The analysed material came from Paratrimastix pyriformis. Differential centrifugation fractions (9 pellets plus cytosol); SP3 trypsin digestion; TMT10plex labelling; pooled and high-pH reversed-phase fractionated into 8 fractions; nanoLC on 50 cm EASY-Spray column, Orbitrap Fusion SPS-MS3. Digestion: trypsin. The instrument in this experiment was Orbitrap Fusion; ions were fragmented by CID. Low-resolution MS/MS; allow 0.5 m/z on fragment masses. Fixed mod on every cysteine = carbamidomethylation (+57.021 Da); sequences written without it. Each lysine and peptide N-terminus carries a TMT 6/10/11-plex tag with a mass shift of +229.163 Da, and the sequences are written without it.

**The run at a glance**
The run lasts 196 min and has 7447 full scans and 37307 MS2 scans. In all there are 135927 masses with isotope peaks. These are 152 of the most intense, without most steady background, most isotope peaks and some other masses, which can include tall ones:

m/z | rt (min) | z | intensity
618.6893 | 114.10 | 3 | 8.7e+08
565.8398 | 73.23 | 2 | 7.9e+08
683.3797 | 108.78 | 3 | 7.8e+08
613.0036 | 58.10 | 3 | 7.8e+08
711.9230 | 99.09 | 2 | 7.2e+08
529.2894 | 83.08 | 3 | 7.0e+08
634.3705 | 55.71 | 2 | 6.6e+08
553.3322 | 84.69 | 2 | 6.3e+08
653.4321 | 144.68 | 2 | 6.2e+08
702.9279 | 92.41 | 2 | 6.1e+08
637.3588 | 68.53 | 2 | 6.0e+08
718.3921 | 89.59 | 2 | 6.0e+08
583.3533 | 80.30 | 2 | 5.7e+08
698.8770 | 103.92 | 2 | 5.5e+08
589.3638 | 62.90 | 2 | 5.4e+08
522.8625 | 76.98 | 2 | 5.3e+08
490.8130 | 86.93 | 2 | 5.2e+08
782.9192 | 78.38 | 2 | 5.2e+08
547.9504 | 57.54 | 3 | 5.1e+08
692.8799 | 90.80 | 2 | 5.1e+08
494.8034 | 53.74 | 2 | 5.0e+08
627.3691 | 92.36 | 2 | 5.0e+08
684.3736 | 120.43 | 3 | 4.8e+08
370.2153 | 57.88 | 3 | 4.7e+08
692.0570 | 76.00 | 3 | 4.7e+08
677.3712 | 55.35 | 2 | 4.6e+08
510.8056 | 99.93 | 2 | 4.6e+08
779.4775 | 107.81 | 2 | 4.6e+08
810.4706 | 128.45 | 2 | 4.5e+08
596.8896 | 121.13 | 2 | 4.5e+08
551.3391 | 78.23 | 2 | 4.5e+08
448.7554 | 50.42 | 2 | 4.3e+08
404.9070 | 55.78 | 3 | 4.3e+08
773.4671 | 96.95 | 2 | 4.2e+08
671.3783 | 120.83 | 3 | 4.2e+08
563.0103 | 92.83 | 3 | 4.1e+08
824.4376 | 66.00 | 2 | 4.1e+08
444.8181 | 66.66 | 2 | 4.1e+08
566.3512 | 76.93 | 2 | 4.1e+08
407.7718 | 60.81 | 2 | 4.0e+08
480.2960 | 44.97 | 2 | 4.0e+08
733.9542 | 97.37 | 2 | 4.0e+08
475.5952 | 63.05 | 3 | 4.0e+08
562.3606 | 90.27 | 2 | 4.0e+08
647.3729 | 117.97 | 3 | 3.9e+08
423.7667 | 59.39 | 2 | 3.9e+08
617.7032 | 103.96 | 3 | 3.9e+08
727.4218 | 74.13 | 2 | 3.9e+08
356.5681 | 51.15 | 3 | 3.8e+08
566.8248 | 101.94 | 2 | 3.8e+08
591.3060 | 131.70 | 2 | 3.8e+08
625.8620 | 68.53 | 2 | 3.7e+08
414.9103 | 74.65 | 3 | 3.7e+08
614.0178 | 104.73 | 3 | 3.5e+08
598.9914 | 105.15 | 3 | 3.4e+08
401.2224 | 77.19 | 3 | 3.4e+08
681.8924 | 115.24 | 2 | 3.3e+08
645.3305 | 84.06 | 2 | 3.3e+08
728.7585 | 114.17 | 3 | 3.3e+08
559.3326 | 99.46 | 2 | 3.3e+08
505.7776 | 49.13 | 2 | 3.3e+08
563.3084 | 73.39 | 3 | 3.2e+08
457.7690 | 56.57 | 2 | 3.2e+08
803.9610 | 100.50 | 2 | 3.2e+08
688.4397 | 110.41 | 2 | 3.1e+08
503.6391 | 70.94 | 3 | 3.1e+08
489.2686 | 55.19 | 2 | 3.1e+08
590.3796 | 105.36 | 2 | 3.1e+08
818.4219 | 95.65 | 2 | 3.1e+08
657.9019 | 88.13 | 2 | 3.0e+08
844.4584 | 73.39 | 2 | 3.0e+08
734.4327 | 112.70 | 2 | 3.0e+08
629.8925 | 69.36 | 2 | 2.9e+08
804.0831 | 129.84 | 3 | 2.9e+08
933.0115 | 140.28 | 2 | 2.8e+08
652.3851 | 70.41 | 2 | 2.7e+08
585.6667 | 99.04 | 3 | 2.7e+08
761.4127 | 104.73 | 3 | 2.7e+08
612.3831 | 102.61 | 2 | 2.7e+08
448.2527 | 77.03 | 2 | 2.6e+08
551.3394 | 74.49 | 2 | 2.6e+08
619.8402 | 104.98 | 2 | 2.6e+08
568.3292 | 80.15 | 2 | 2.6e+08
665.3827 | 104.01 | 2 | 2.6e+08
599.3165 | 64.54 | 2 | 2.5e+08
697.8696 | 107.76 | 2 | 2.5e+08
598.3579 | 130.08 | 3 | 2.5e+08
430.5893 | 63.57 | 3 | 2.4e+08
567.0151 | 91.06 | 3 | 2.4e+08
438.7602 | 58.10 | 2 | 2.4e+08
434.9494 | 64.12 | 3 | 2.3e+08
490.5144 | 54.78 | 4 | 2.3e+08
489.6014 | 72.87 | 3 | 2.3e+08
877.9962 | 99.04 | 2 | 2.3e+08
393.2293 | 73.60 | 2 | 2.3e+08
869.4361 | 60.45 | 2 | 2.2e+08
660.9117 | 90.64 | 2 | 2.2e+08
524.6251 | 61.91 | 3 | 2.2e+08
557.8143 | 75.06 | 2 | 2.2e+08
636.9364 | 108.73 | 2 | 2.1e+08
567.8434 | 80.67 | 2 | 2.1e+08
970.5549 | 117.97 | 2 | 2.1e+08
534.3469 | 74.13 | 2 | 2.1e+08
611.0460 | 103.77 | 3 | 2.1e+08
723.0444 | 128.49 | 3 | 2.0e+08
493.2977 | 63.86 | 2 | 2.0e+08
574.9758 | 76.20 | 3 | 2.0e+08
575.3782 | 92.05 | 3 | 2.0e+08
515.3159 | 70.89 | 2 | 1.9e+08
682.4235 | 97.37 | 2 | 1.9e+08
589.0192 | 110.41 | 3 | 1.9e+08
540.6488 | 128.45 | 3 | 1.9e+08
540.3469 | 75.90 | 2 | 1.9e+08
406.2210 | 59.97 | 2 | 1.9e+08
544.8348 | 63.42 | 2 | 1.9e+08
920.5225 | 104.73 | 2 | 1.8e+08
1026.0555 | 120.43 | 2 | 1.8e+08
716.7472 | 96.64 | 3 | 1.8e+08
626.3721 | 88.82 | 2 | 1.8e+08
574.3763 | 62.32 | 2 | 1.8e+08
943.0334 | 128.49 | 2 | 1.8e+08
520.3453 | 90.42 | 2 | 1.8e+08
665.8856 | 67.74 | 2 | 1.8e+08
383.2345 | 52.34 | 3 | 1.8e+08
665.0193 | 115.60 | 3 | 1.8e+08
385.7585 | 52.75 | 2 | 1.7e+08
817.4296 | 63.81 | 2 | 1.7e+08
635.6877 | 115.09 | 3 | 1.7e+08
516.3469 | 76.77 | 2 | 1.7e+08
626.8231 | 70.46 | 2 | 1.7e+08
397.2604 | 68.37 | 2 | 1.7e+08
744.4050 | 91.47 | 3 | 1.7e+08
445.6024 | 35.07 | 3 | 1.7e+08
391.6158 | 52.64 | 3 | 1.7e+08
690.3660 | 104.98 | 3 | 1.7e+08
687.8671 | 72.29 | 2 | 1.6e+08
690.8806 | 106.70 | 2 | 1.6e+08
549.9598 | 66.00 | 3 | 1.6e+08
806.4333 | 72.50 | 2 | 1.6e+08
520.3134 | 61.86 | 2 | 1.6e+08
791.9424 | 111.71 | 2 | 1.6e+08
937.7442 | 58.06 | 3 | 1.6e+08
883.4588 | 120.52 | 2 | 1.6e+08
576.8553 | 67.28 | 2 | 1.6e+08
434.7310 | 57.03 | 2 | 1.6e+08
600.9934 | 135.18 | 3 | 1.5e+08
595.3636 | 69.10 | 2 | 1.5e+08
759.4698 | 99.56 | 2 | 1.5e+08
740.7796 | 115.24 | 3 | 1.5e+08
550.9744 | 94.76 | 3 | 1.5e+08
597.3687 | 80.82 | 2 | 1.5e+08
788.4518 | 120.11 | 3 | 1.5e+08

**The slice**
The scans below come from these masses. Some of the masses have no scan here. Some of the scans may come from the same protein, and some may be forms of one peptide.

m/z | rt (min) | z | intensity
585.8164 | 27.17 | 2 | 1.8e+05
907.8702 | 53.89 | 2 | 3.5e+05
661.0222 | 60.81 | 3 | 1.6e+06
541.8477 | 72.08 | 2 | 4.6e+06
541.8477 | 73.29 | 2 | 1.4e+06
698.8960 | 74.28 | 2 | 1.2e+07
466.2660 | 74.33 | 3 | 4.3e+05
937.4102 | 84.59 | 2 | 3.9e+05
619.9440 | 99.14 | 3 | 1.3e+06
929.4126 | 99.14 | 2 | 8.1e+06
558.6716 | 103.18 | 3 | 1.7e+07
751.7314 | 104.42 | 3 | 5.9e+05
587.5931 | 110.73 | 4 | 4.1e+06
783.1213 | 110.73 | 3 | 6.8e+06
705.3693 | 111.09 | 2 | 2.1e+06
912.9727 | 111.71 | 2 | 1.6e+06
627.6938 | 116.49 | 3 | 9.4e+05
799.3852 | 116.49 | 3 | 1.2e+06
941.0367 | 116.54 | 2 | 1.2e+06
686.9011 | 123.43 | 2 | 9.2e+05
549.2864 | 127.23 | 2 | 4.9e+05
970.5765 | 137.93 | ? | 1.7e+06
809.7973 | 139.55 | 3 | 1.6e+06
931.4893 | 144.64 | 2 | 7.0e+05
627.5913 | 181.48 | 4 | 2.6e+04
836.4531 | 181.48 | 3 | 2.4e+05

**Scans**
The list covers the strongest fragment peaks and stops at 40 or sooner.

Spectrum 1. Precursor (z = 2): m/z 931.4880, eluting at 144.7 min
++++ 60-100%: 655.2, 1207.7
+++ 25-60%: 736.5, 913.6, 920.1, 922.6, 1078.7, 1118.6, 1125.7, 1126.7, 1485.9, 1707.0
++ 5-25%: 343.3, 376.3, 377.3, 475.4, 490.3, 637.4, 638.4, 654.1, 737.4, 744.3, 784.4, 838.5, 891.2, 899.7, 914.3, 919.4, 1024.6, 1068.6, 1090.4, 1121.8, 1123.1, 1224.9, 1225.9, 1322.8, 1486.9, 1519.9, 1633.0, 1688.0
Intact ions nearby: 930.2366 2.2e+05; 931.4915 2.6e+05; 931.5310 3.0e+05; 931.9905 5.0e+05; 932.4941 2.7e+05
Interpretation: FYDEYGNPFIVLR
Match confidence: very strong, 99%
Peak identities: y6 = 744.3, y9 +YGN = 1078.7, y10 +E = 1207.7, y11 +D = 1322.8, y12 +Y = 1485.9, b3 +FYD = 655.2, b4 +E = 784.4, b7 +YGN = 1118.6, b12 = 1688.0, b3-18 = 637.4, a5 = 919.4, parent-18^2+ = 922.6, y12 13C = 1486.9

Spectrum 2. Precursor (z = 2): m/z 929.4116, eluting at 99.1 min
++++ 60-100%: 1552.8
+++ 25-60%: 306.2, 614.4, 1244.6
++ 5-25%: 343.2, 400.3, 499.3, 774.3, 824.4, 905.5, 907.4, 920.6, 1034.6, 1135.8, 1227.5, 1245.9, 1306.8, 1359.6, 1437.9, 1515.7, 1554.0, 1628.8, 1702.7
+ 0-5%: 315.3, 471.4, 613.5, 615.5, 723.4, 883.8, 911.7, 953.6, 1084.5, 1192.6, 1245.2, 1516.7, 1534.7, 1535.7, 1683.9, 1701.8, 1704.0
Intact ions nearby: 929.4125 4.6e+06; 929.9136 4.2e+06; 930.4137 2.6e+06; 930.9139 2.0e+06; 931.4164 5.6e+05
Interpretation: LGVDCMETGNMDMR
Match confidence: very strong, 99%
Peak identities: y2 +MR = 306.2, y6 = 723.4, y7 +T = 824.4, y8 +E = 953.6, y9 +M = 1084.5, y10 +C = 1244.6, y11 +D = 1359.6, y13 +GV = 1515.7, b1 +L = 343.2, b2 +G = 400.3, b3 +V = 499.3, b4 +D = 614.4, b5 +C = 774.3, b6 +M = 905.5, b7 +E = 1034.6, b8 +T = 1135.8, b9 +G = 1192.6, b10 +N = 1306.8, b11 +M = 1437.9, b12 +D = 1552.8, b13 +M = 1683.9, y10-17 = 1227.5, b12-18 = 1534.7, b12-17 = 1535.7, a1 = 315.3, a3 = 471.4, parent-18^2+ = 920.6, b4 13C = 615.5, y13 13C = 1516.7

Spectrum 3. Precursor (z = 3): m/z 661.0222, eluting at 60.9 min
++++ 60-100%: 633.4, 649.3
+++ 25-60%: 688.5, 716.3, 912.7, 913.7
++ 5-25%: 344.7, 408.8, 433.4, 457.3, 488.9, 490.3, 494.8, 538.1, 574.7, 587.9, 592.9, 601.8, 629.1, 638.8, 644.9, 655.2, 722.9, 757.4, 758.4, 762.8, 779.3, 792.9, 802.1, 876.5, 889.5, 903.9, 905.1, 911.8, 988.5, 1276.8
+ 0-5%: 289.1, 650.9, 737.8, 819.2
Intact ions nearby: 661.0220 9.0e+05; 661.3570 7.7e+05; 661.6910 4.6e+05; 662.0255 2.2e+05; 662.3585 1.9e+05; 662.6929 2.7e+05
Interpretation: NLSGDKENQASFGR
Match confidence: very strong, 99%
Peak identities: y7 = 779.3, y9^2+ +KE = 633.4, y12^2+ +SGD = 762.8, y13^2+ +L = 819.2, b2 +NL = 457.3, b5 +SGD = 716.3, b7^2+ +KE = 601.8, b9^2+ +NQ = 722.9, b10^2+ +A = 758.4, b11^2+ +S = 802.1, b13^2+ +FG = 903.9, b7-18^2+ = 592.9, b11-18^2+ = 792.9, parent-18^3+ = 655.2

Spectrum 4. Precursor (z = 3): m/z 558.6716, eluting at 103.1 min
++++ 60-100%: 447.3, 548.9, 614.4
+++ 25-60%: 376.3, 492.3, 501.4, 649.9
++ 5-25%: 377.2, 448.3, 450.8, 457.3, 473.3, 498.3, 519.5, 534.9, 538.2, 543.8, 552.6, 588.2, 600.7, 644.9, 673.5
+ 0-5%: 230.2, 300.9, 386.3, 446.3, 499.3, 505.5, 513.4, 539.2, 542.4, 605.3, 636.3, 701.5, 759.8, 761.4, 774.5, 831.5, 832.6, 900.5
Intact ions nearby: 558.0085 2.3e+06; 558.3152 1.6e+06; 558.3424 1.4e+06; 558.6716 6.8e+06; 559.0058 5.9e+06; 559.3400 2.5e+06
Interpretation: THGVFETLLAK
Match confidence: moderate, 80%
Peak identities: y1 +K = 376.3, y2 +A = 447.3, y4 +LL = 673.5, y5 +T = 774.5, b5^2+ = 386.3, b6 +E = 900.5, b6^2+ = 450.8, b7^2+ +T = 501.4, b9^2+ +LL = 614.4, b10^2+ +A = 649.9, y3-18 = 542.4, b7-18^2+ = 492.3, b8-18^2+ = 548.9, parent-18^3+ = 552.6, y1 13C = 377.2, y2 13C = 448.3

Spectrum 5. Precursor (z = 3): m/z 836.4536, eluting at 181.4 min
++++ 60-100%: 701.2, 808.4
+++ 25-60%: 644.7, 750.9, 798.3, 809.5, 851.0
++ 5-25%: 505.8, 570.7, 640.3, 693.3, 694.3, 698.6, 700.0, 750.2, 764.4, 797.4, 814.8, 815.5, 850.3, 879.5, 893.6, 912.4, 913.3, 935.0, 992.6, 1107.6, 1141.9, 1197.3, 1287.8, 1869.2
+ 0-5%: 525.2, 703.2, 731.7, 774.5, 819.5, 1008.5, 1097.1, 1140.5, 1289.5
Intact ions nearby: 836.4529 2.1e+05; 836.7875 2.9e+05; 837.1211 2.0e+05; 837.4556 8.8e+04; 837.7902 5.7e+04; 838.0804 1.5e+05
Interpretation: GAALGVVDPMFIVEAPAPGAVEAP
Match confidence: strong, 90%
Peak identities: y7 = 640.3, y9 +PA = 808.4, y10 +A = 879.5, y11 +E = 1008.5, y12 +V = 1107.6, b6 = 698.6, b7 +V = 797.4, b8 +D = 912.4, b10 +PM = 1140.5, b11 +F = 1287.8, b11^2+ = 644.7, b12^2+ +I = 701.2, b13^2+ +V = 750.9, b14^2+ +E = 814.8, b15^2+ +A = 850.3, b17^2+ +PA = 935.0, y6-18 = 525.2, y8-18 = 693.3, y8-18 13C = 694.3, y9 13C = 809.5

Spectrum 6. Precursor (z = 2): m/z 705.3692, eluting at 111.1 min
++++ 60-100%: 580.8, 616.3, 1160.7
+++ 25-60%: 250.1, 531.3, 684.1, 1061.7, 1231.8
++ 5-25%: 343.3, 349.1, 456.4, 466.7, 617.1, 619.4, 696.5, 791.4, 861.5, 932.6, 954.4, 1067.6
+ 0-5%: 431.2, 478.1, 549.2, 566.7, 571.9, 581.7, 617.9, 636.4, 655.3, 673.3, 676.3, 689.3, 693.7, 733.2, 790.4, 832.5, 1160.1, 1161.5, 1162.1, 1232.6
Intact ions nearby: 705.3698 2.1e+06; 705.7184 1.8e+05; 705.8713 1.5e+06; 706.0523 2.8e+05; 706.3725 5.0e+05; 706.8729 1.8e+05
Interpretation: IIYGGGAAEVAC
Match confidence: very strong, 99%
Peak identities: y2 +AC = 250.1, y3 +V = 349.1, y4 +E = 478.1, y5 +A = 549.2, y9 = 791.4, y10 +Y = 954.4, y11 +I = 1067.6, b1 +I = 343.3, b2 +I = 456.4, b3 +Y = 619.4, b4 +G = 676.3, b6 +GG = 790.4, b7 +A = 861.5, b8 +A = 932.6, b9 +E = 1061.7, b10 +V = 1160.7, b11 +A = 1231.8, y5-18 = 531.3, parent-18^2+ = 696.5, b11 13C = 1232.6

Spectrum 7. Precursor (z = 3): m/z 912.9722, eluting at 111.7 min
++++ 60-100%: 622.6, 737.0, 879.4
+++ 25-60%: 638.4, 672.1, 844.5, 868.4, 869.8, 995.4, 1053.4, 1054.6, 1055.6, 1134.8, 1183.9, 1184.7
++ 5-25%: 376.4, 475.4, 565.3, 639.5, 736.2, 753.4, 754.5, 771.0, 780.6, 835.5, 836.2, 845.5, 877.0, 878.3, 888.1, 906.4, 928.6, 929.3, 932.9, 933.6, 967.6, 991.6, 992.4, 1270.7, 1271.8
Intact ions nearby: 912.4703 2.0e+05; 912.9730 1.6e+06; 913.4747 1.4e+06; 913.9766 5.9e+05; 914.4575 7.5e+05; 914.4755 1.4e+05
Interpretation: no confident match

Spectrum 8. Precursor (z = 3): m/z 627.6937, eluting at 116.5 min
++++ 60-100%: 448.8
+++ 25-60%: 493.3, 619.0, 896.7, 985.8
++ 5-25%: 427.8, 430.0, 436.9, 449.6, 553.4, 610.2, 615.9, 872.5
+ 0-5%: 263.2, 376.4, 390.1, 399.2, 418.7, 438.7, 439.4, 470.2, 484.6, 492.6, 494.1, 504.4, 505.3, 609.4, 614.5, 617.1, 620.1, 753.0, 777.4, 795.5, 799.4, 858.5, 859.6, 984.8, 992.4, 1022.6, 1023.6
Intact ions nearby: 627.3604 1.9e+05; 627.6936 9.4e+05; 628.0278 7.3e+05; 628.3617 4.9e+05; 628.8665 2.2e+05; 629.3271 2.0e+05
Interpretation: ALAENSGLPPIETLAR
Match confidence: strong, 85%
Peak identities: y7 = 799.4, y8 +P = 896.7, y8^2+ = 448.8, b4 = 614.5, b7 +NSG = 872.5, b7^2+ = 436.9, b8 +L = 985.8, b8^2+ = 493.3, b8-18^2+ = 484.6, b13-18^2+ = 753.0

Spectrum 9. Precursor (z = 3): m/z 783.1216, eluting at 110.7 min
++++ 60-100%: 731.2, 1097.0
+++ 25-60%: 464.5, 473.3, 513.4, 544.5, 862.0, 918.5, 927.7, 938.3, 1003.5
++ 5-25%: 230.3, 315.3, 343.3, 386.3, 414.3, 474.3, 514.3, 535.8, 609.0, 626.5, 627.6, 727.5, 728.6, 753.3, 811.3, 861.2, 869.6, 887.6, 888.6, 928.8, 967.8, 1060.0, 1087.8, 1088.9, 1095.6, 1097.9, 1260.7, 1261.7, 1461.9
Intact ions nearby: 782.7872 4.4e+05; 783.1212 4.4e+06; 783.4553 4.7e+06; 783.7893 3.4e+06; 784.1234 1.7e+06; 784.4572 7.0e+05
Interpretation: IAVLTCPFECPKPK
Match confidence: very strong, 99%
Peak identities: y2 +PK = 473.3, y4 +PK = 927.7, y4^2+ = 464.5, y5 +C = 1087.8, y5^2+ = 544.5, y6^2+ +E = 609.0, y8^2+ +PF = 731.2, y9^2+ +C = 811.3, y11^2+ +LT = 918.5, y12^2+ +V = 967.8, y13^2+ +A = 1003.5, b1 +I = 343.3, b2 +A = 414.3, b3 +V = 513.4, b4 +L = 626.5, b5 +T = 727.5, b6 +C = 887.6, b9 +PFE = 1260.7, b12^2+ +CPK = 938.3, b6-18 = 869.6, a1 = 315.3, a2 = 386.3, y2 13C = 474.3, b3 13C = 514.3, b4 13C = 627.6, b5 13C = 728.6, b6 13C = 888.6, y4 13C = 928.8, y5 13C = 1088.9, b9 13C = 1261.7

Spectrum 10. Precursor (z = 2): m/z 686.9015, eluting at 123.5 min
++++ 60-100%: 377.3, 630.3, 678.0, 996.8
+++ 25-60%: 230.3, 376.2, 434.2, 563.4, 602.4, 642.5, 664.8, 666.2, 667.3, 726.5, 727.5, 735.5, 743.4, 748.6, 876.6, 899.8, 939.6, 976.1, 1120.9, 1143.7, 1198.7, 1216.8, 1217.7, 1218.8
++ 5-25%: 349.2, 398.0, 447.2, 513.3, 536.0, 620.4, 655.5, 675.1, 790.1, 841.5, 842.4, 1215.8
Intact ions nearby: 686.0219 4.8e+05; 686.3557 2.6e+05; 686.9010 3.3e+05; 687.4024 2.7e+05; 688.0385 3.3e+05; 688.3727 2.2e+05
Interpretation: FGPVPATWLR
Match confidence: very strong, 99%
Peak identities: y6 = 743.4, y8 +PV = 939.6, y9 +G = 996.8, b1 +F = 377.3, b2 +G = 434.2, b4 +PV = 630.3, b5 +P = 727.5, b9 = 1198.7, b3-18 = 513.3, a1 = 349.2, a4 = 602.4, parent-18^2+ = 678.0

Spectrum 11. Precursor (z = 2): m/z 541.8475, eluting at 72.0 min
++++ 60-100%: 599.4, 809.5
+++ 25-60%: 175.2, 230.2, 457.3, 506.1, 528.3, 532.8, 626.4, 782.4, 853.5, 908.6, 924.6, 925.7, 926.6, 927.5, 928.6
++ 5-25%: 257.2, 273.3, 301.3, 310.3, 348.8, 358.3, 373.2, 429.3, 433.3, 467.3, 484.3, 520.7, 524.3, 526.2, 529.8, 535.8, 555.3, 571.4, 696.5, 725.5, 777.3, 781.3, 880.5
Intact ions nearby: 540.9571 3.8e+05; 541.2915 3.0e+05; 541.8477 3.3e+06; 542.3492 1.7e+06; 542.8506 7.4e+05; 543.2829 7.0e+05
Interpretation: AGVAAPLVR
Match confidence: very strong, 98%
Peak identities: y1 +R = 175.2, y4 +PLV = 484.3, y5 +A = 555.3, y6 +A = 626.4, y7 +V = 725.5, y8 +G = 782.4, b1 +A = 301.3, b2 +G = 358.3, b3 +V = 457.3, b4 +A = 528.3, b5 +A = 599.4, b6 +P = 696.5, b7 +L = 809.5, b8 +V = 908.6, y2-17 = 257.2, y4-17 = 467.3, a1 = 273.3, a3 = 429.3, a5 = 571.4, a8 = 880.5, parent-18^2+ = 532.8

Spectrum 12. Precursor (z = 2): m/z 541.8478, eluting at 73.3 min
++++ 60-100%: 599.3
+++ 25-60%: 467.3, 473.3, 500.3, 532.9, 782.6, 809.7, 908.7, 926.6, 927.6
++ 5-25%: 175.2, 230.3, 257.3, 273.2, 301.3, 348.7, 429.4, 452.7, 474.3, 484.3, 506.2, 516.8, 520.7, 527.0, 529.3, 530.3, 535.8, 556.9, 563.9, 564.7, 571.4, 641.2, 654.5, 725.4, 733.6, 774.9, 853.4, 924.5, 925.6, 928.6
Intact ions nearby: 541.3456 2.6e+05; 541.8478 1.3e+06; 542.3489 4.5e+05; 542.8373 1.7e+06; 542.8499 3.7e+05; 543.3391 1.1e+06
Interpretation: AGAVAPLVR
Match confidence: strong, 85%
Peak identities: y1 +R = 175.2, y4 +PLV = 484.3, y6 +VA = 654.5, y7 +A = 725.4, y8 +G = 782.6, b1 +A = 301.3, b3 +GA = 429.4, b5 +VA = 599.3, b7 +PL = 809.7, b8 +V = 908.7, parent-18^2+ = 532.9

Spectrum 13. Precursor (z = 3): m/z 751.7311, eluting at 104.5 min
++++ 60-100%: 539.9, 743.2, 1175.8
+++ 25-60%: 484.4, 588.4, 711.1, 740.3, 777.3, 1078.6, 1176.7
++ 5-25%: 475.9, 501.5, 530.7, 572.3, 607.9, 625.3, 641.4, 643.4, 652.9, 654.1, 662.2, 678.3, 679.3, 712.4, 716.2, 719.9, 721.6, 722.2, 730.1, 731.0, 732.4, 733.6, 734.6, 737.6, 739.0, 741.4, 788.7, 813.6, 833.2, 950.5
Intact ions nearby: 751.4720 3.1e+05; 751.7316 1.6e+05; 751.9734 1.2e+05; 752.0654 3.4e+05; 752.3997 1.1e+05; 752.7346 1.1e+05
Interpretation: LANLN(+0.98)GHQPMGIVGGGGFQR
Match confidence: moderate, 80%
Peak identities: y7 = 678.3, y8 +V = 777.3, b4 = 641.4, b6 +N(+0.98)G = 813.6, b7 +H = 950.5, b7^2+ = 475.9, b12^2+ = 739.0, b13^2+ +V = 788.7, b12-18^2+ = 730.1, y11^2+ or b8^2+ = 539.9, y12^2+ or b9^2+ = 588.4, y11 or b8 = 1078.6, b9 or y12 = 1175.8

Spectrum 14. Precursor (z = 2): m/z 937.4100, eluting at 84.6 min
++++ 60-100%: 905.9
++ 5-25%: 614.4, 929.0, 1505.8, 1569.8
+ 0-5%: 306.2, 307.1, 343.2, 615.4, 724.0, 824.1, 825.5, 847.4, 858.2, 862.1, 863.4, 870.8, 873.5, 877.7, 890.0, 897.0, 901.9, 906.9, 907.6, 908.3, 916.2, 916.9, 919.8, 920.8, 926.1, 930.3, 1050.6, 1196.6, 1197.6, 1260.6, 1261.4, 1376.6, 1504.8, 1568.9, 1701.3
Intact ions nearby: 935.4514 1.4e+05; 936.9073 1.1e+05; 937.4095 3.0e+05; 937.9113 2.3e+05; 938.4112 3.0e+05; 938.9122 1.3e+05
Against scan 2, the neutral mass is about 16.00 Da heavier. Recurring here: that scan's b4 and y2. Shifted by that mass: that scan's b7 to 1050.6, b12 to 1568.9, y10 to 1260.6.
Interpretation: LGVDCM(+15.99)ETGNMDMR
Match confidence: strong, 90%
Peak identities: y2 +MR = 306.2, y10 = 1260.6, b4 = 614.4, b7 +CM(+15.99)E = 1050.6, b12 = 1568.9, b4 13C = 615.4, y10 13C = 1261.4

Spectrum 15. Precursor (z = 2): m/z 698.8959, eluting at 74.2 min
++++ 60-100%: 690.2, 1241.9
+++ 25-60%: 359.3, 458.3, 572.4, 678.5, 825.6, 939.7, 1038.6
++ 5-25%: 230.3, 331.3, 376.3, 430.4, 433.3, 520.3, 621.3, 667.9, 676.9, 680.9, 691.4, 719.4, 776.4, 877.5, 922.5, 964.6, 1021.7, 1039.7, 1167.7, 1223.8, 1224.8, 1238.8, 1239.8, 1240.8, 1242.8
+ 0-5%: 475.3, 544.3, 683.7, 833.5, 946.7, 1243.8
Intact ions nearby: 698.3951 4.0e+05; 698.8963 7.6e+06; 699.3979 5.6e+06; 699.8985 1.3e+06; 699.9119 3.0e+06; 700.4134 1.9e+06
Interpretation: EVNFGTSGK
Match confidence: very strong, 99%
Peak identities: y1 +K = 376.3, y2 +G = 433.3, y3 +S = 520.3, y4 +T = 621.3, y5 +G = 678.5, y6 +F = 825.6, y7 +N = 939.7, y8 +V = 1038.6, b1 +E = 359.3, b2 +V = 458.3, b3 +N = 572.4, b4 +F = 719.4, b5 +G = 776.4, b6 +T = 877.5, b7 +S = 964.6, y7-17 = 922.5, b7-18 = 946.7, a1 = 331.3, a2 = 430.4, a3 = 544.3, a4 = 691.4, parent-18^2+ = 690.2, y8 13C = 1039.7

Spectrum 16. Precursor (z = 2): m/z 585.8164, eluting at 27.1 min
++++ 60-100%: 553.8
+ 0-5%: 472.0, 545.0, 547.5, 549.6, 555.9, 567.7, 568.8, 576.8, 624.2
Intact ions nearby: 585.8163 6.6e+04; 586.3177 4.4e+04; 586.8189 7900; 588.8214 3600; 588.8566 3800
Interpretation: GISHPQM(+15.99)R
Match confidence: weak, 60%
Peak identities: parent-18^2+ = 576.8

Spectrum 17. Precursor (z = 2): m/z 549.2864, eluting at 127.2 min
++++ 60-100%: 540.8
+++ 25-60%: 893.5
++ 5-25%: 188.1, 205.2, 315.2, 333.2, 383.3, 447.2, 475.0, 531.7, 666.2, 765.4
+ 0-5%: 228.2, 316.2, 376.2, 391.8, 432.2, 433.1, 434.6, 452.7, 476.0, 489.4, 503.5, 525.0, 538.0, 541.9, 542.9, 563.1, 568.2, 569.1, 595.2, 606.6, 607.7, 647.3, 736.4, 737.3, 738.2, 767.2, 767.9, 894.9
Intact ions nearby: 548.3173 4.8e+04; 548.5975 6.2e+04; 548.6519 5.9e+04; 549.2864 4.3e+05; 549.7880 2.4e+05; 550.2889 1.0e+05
Interpretation: YAMAVQW
Match confidence: strong, 95%
Peak identities: y1 +W = 205.2, y2 +Q = 333.2, b3 +YAM = 595.2, b4 +A = 666.2, b5 +V = 765.4, b6 +Q = 893.5, y1-17 = 188.1, y2-18 = 315.2, parent-18^2+ = 540.8

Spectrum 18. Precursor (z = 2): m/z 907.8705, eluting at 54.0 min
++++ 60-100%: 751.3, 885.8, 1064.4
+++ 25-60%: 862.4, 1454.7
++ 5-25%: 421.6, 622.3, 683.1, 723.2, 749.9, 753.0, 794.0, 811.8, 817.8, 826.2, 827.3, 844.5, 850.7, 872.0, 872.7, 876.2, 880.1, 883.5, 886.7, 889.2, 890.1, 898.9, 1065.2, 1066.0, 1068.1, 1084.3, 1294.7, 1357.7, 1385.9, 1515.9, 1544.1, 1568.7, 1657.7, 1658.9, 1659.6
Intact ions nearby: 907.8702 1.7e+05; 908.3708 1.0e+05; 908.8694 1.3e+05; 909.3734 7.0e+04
Interpretation: MCTEPGCCCGTPR
Match confidence: very strong, 99%
Peak identities: y9 = 1064.4, y11 +TE = 1294.7, y12 +C = 1454.7, b3 +MCT = 622.3, b4 +E = 751.3, a4 = 723.2, parent-18^2+ = 898.9

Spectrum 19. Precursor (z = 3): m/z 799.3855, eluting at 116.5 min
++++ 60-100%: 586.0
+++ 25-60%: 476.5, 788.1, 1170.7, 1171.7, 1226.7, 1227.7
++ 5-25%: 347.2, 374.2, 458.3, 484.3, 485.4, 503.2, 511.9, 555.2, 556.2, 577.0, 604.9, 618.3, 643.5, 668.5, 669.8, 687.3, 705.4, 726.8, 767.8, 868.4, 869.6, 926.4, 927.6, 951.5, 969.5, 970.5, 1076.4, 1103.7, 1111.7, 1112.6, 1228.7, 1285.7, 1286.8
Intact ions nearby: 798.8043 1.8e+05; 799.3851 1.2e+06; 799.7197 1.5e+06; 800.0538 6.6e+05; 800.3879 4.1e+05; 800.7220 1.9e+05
Interpretation: IDCSYTAADPFEELAHTAR
Match confidence: very strong, 99%
Peak identities: y3 +TAR = 347.2, y4 +H = 484.3, y5 +A = 555.2, y6 +L = 668.5, y8 +EE = 926.4, y10 +PF = 1170.7, y10^2+ = 586.0, y11 +D = 1285.7, y11^2+ = 643.5, b2 +ID = 458.3, b3 +C = 618.3, b4 +S = 705.4, b5 +Y = 868.4, b6 +T = 969.5, b6^2+ = 485.4, b9 +AAD = 1226.7, b17^2+ = 1076.4, y10-18^2+ = 577.0, y12-18^2+ = 669.8, b4-18 = 687.3, b6-18 = 951.5, b9-18^2+ = 604.9, b11-18^2+ = 726.8, b8 or b18^2+ = 1111.7, b5 13C = 869.6, y8 13C = 927.6, b6 13C = 970.5, y10 13C = 1171.7, b9 13C = 1227.7, y11 13C = 1286.8

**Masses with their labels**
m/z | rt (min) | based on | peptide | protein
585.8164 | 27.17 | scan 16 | GISHPQM(+15.99)R (uncertain) | T-complex protein 1 subunit epsilon (A0ABQ8UUH6), if the peptide is right
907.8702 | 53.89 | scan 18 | MCTEPGCCCGTPR | Non-specific serine/threonine protein kinase (A0ABQ8UD23)
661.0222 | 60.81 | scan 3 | NLSGDKENQASFGR | a variant or close relative of Vacuolar protein 8 (A0ABQ8U4Y8)
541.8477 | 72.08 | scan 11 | AGVAAPLVR | Vacuolar protein 8 (A0ABQ8U4Y8)
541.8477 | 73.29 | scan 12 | AGAVAPLVR | Vacuolar protein 8 (A0ABQ8U4Y8)
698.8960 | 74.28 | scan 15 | EVNFGTSGK | T-complex protein 1 subunit epsilon (A0ABQ8UUH6)
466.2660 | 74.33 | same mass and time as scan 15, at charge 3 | EVNFGTSGK | T-complex protein 1 subunit epsilon (A0ABQ8UUH6)
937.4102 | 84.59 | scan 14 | LGVDCM(+15.99)ETGNMDMR | T-complex protein 1 subunit epsilon (A0ABQ8UUH6)
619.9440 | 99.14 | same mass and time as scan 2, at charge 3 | LGVDCMETGNMDMR | T-complex protein 1 subunit epsilon (A0ABQ8UUH6)
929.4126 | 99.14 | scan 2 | LGVDCMETGNMDMR | T-complex protein 1 subunit epsilon (A0ABQ8UUH6)
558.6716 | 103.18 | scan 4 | THGVFETLLAK (uncertain) | T-complex protein 1 subunit epsilon (A0ABQ8UUH6), if the peptide is right
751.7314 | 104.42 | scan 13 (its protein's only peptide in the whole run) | LANLN(+0.98)GHQPMGIVGGGGFQR (uncertain) | Proteinase inhibitor I42 chagasin domain-containing protein (A0ABQ8UJG0), if the peptide is right (rests on one peptide)
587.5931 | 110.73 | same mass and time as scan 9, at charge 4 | IAVLTCPFECPKPK | T-complex protein 1 subunit epsilon (A0ABQ8UUH6)
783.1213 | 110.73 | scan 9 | IAVLTCPFECPKPK | T-complex protein 1 subunit epsilon (A0ABQ8UUH6)
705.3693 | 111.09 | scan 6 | IIYGGGAAEVAC | T-complex protein 1 subunit epsilon (A0ABQ8UUH6)
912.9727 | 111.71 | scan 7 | unknown | -
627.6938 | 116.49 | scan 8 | ALAENSGLPPIETLAR | T-complex protein 1 subunit epsilon (A0ABQ8UUH6)
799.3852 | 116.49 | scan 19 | IDCSYTAADPFEELAHTAR | Non-specific serine/threonine protein kinase (A0ABQ8UD23)
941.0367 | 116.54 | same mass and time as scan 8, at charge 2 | ALAENSGLPPIETLAR | T-complex protein 1 subunit epsilon (A0ABQ8UUH6)
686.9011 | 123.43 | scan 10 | FGPVPATWLR | Non-specific serine/threonine protein kinase (A0ABQ8UD23)
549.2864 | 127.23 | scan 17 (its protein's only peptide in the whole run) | YAMAVQW | Nuclear pore complex protein Nup85 (A0ABQ8UMD2) (rests on one peptide)
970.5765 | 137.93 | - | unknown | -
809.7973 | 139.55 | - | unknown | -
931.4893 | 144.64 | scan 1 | FYDEYGNPFIVLR | T-complex protein 1 subunit epsilon (A0ABQ8UUH6)
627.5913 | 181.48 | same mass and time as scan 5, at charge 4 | GAALGVVDPMFIVEAPAPGAVEAP | Non-specific serine/threonine protein kinase (A0ABQ8UD23)
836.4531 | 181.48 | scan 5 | GAALGVVDPMFIVEAPAPGAVEAP | Non-specific serine/threonine protein kinase (A0ABQ8UD23)

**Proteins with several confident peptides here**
- Scans 1, 2, 6, 8, 9, 14 and 15: 6 peptides of T-complex protein 1 subunit epsilon (PAPYR_797, A0ABQ8UUH6). These scans cover residues 8-20, 248-261, 361-369, 419-430, 462-477 and 490-503 of its 543 residues. Scans 4 and 16 may belong here too.
- Scans 3, 11 and 12: 3 peptides of Vacuolar protein 8 (PAPYR_12040, A0ABQ8U4Y8) or of its close relatives.
- Scans 5, 10, 18 and 19: 4 peptides of Non-specific serine/threonine protein kinase (PAPYR_10466, A0ABQ8UD23). These scans cover residues 952-961, 1842-1854, 2218-2236 and 2343-2366 of its 2366 residues.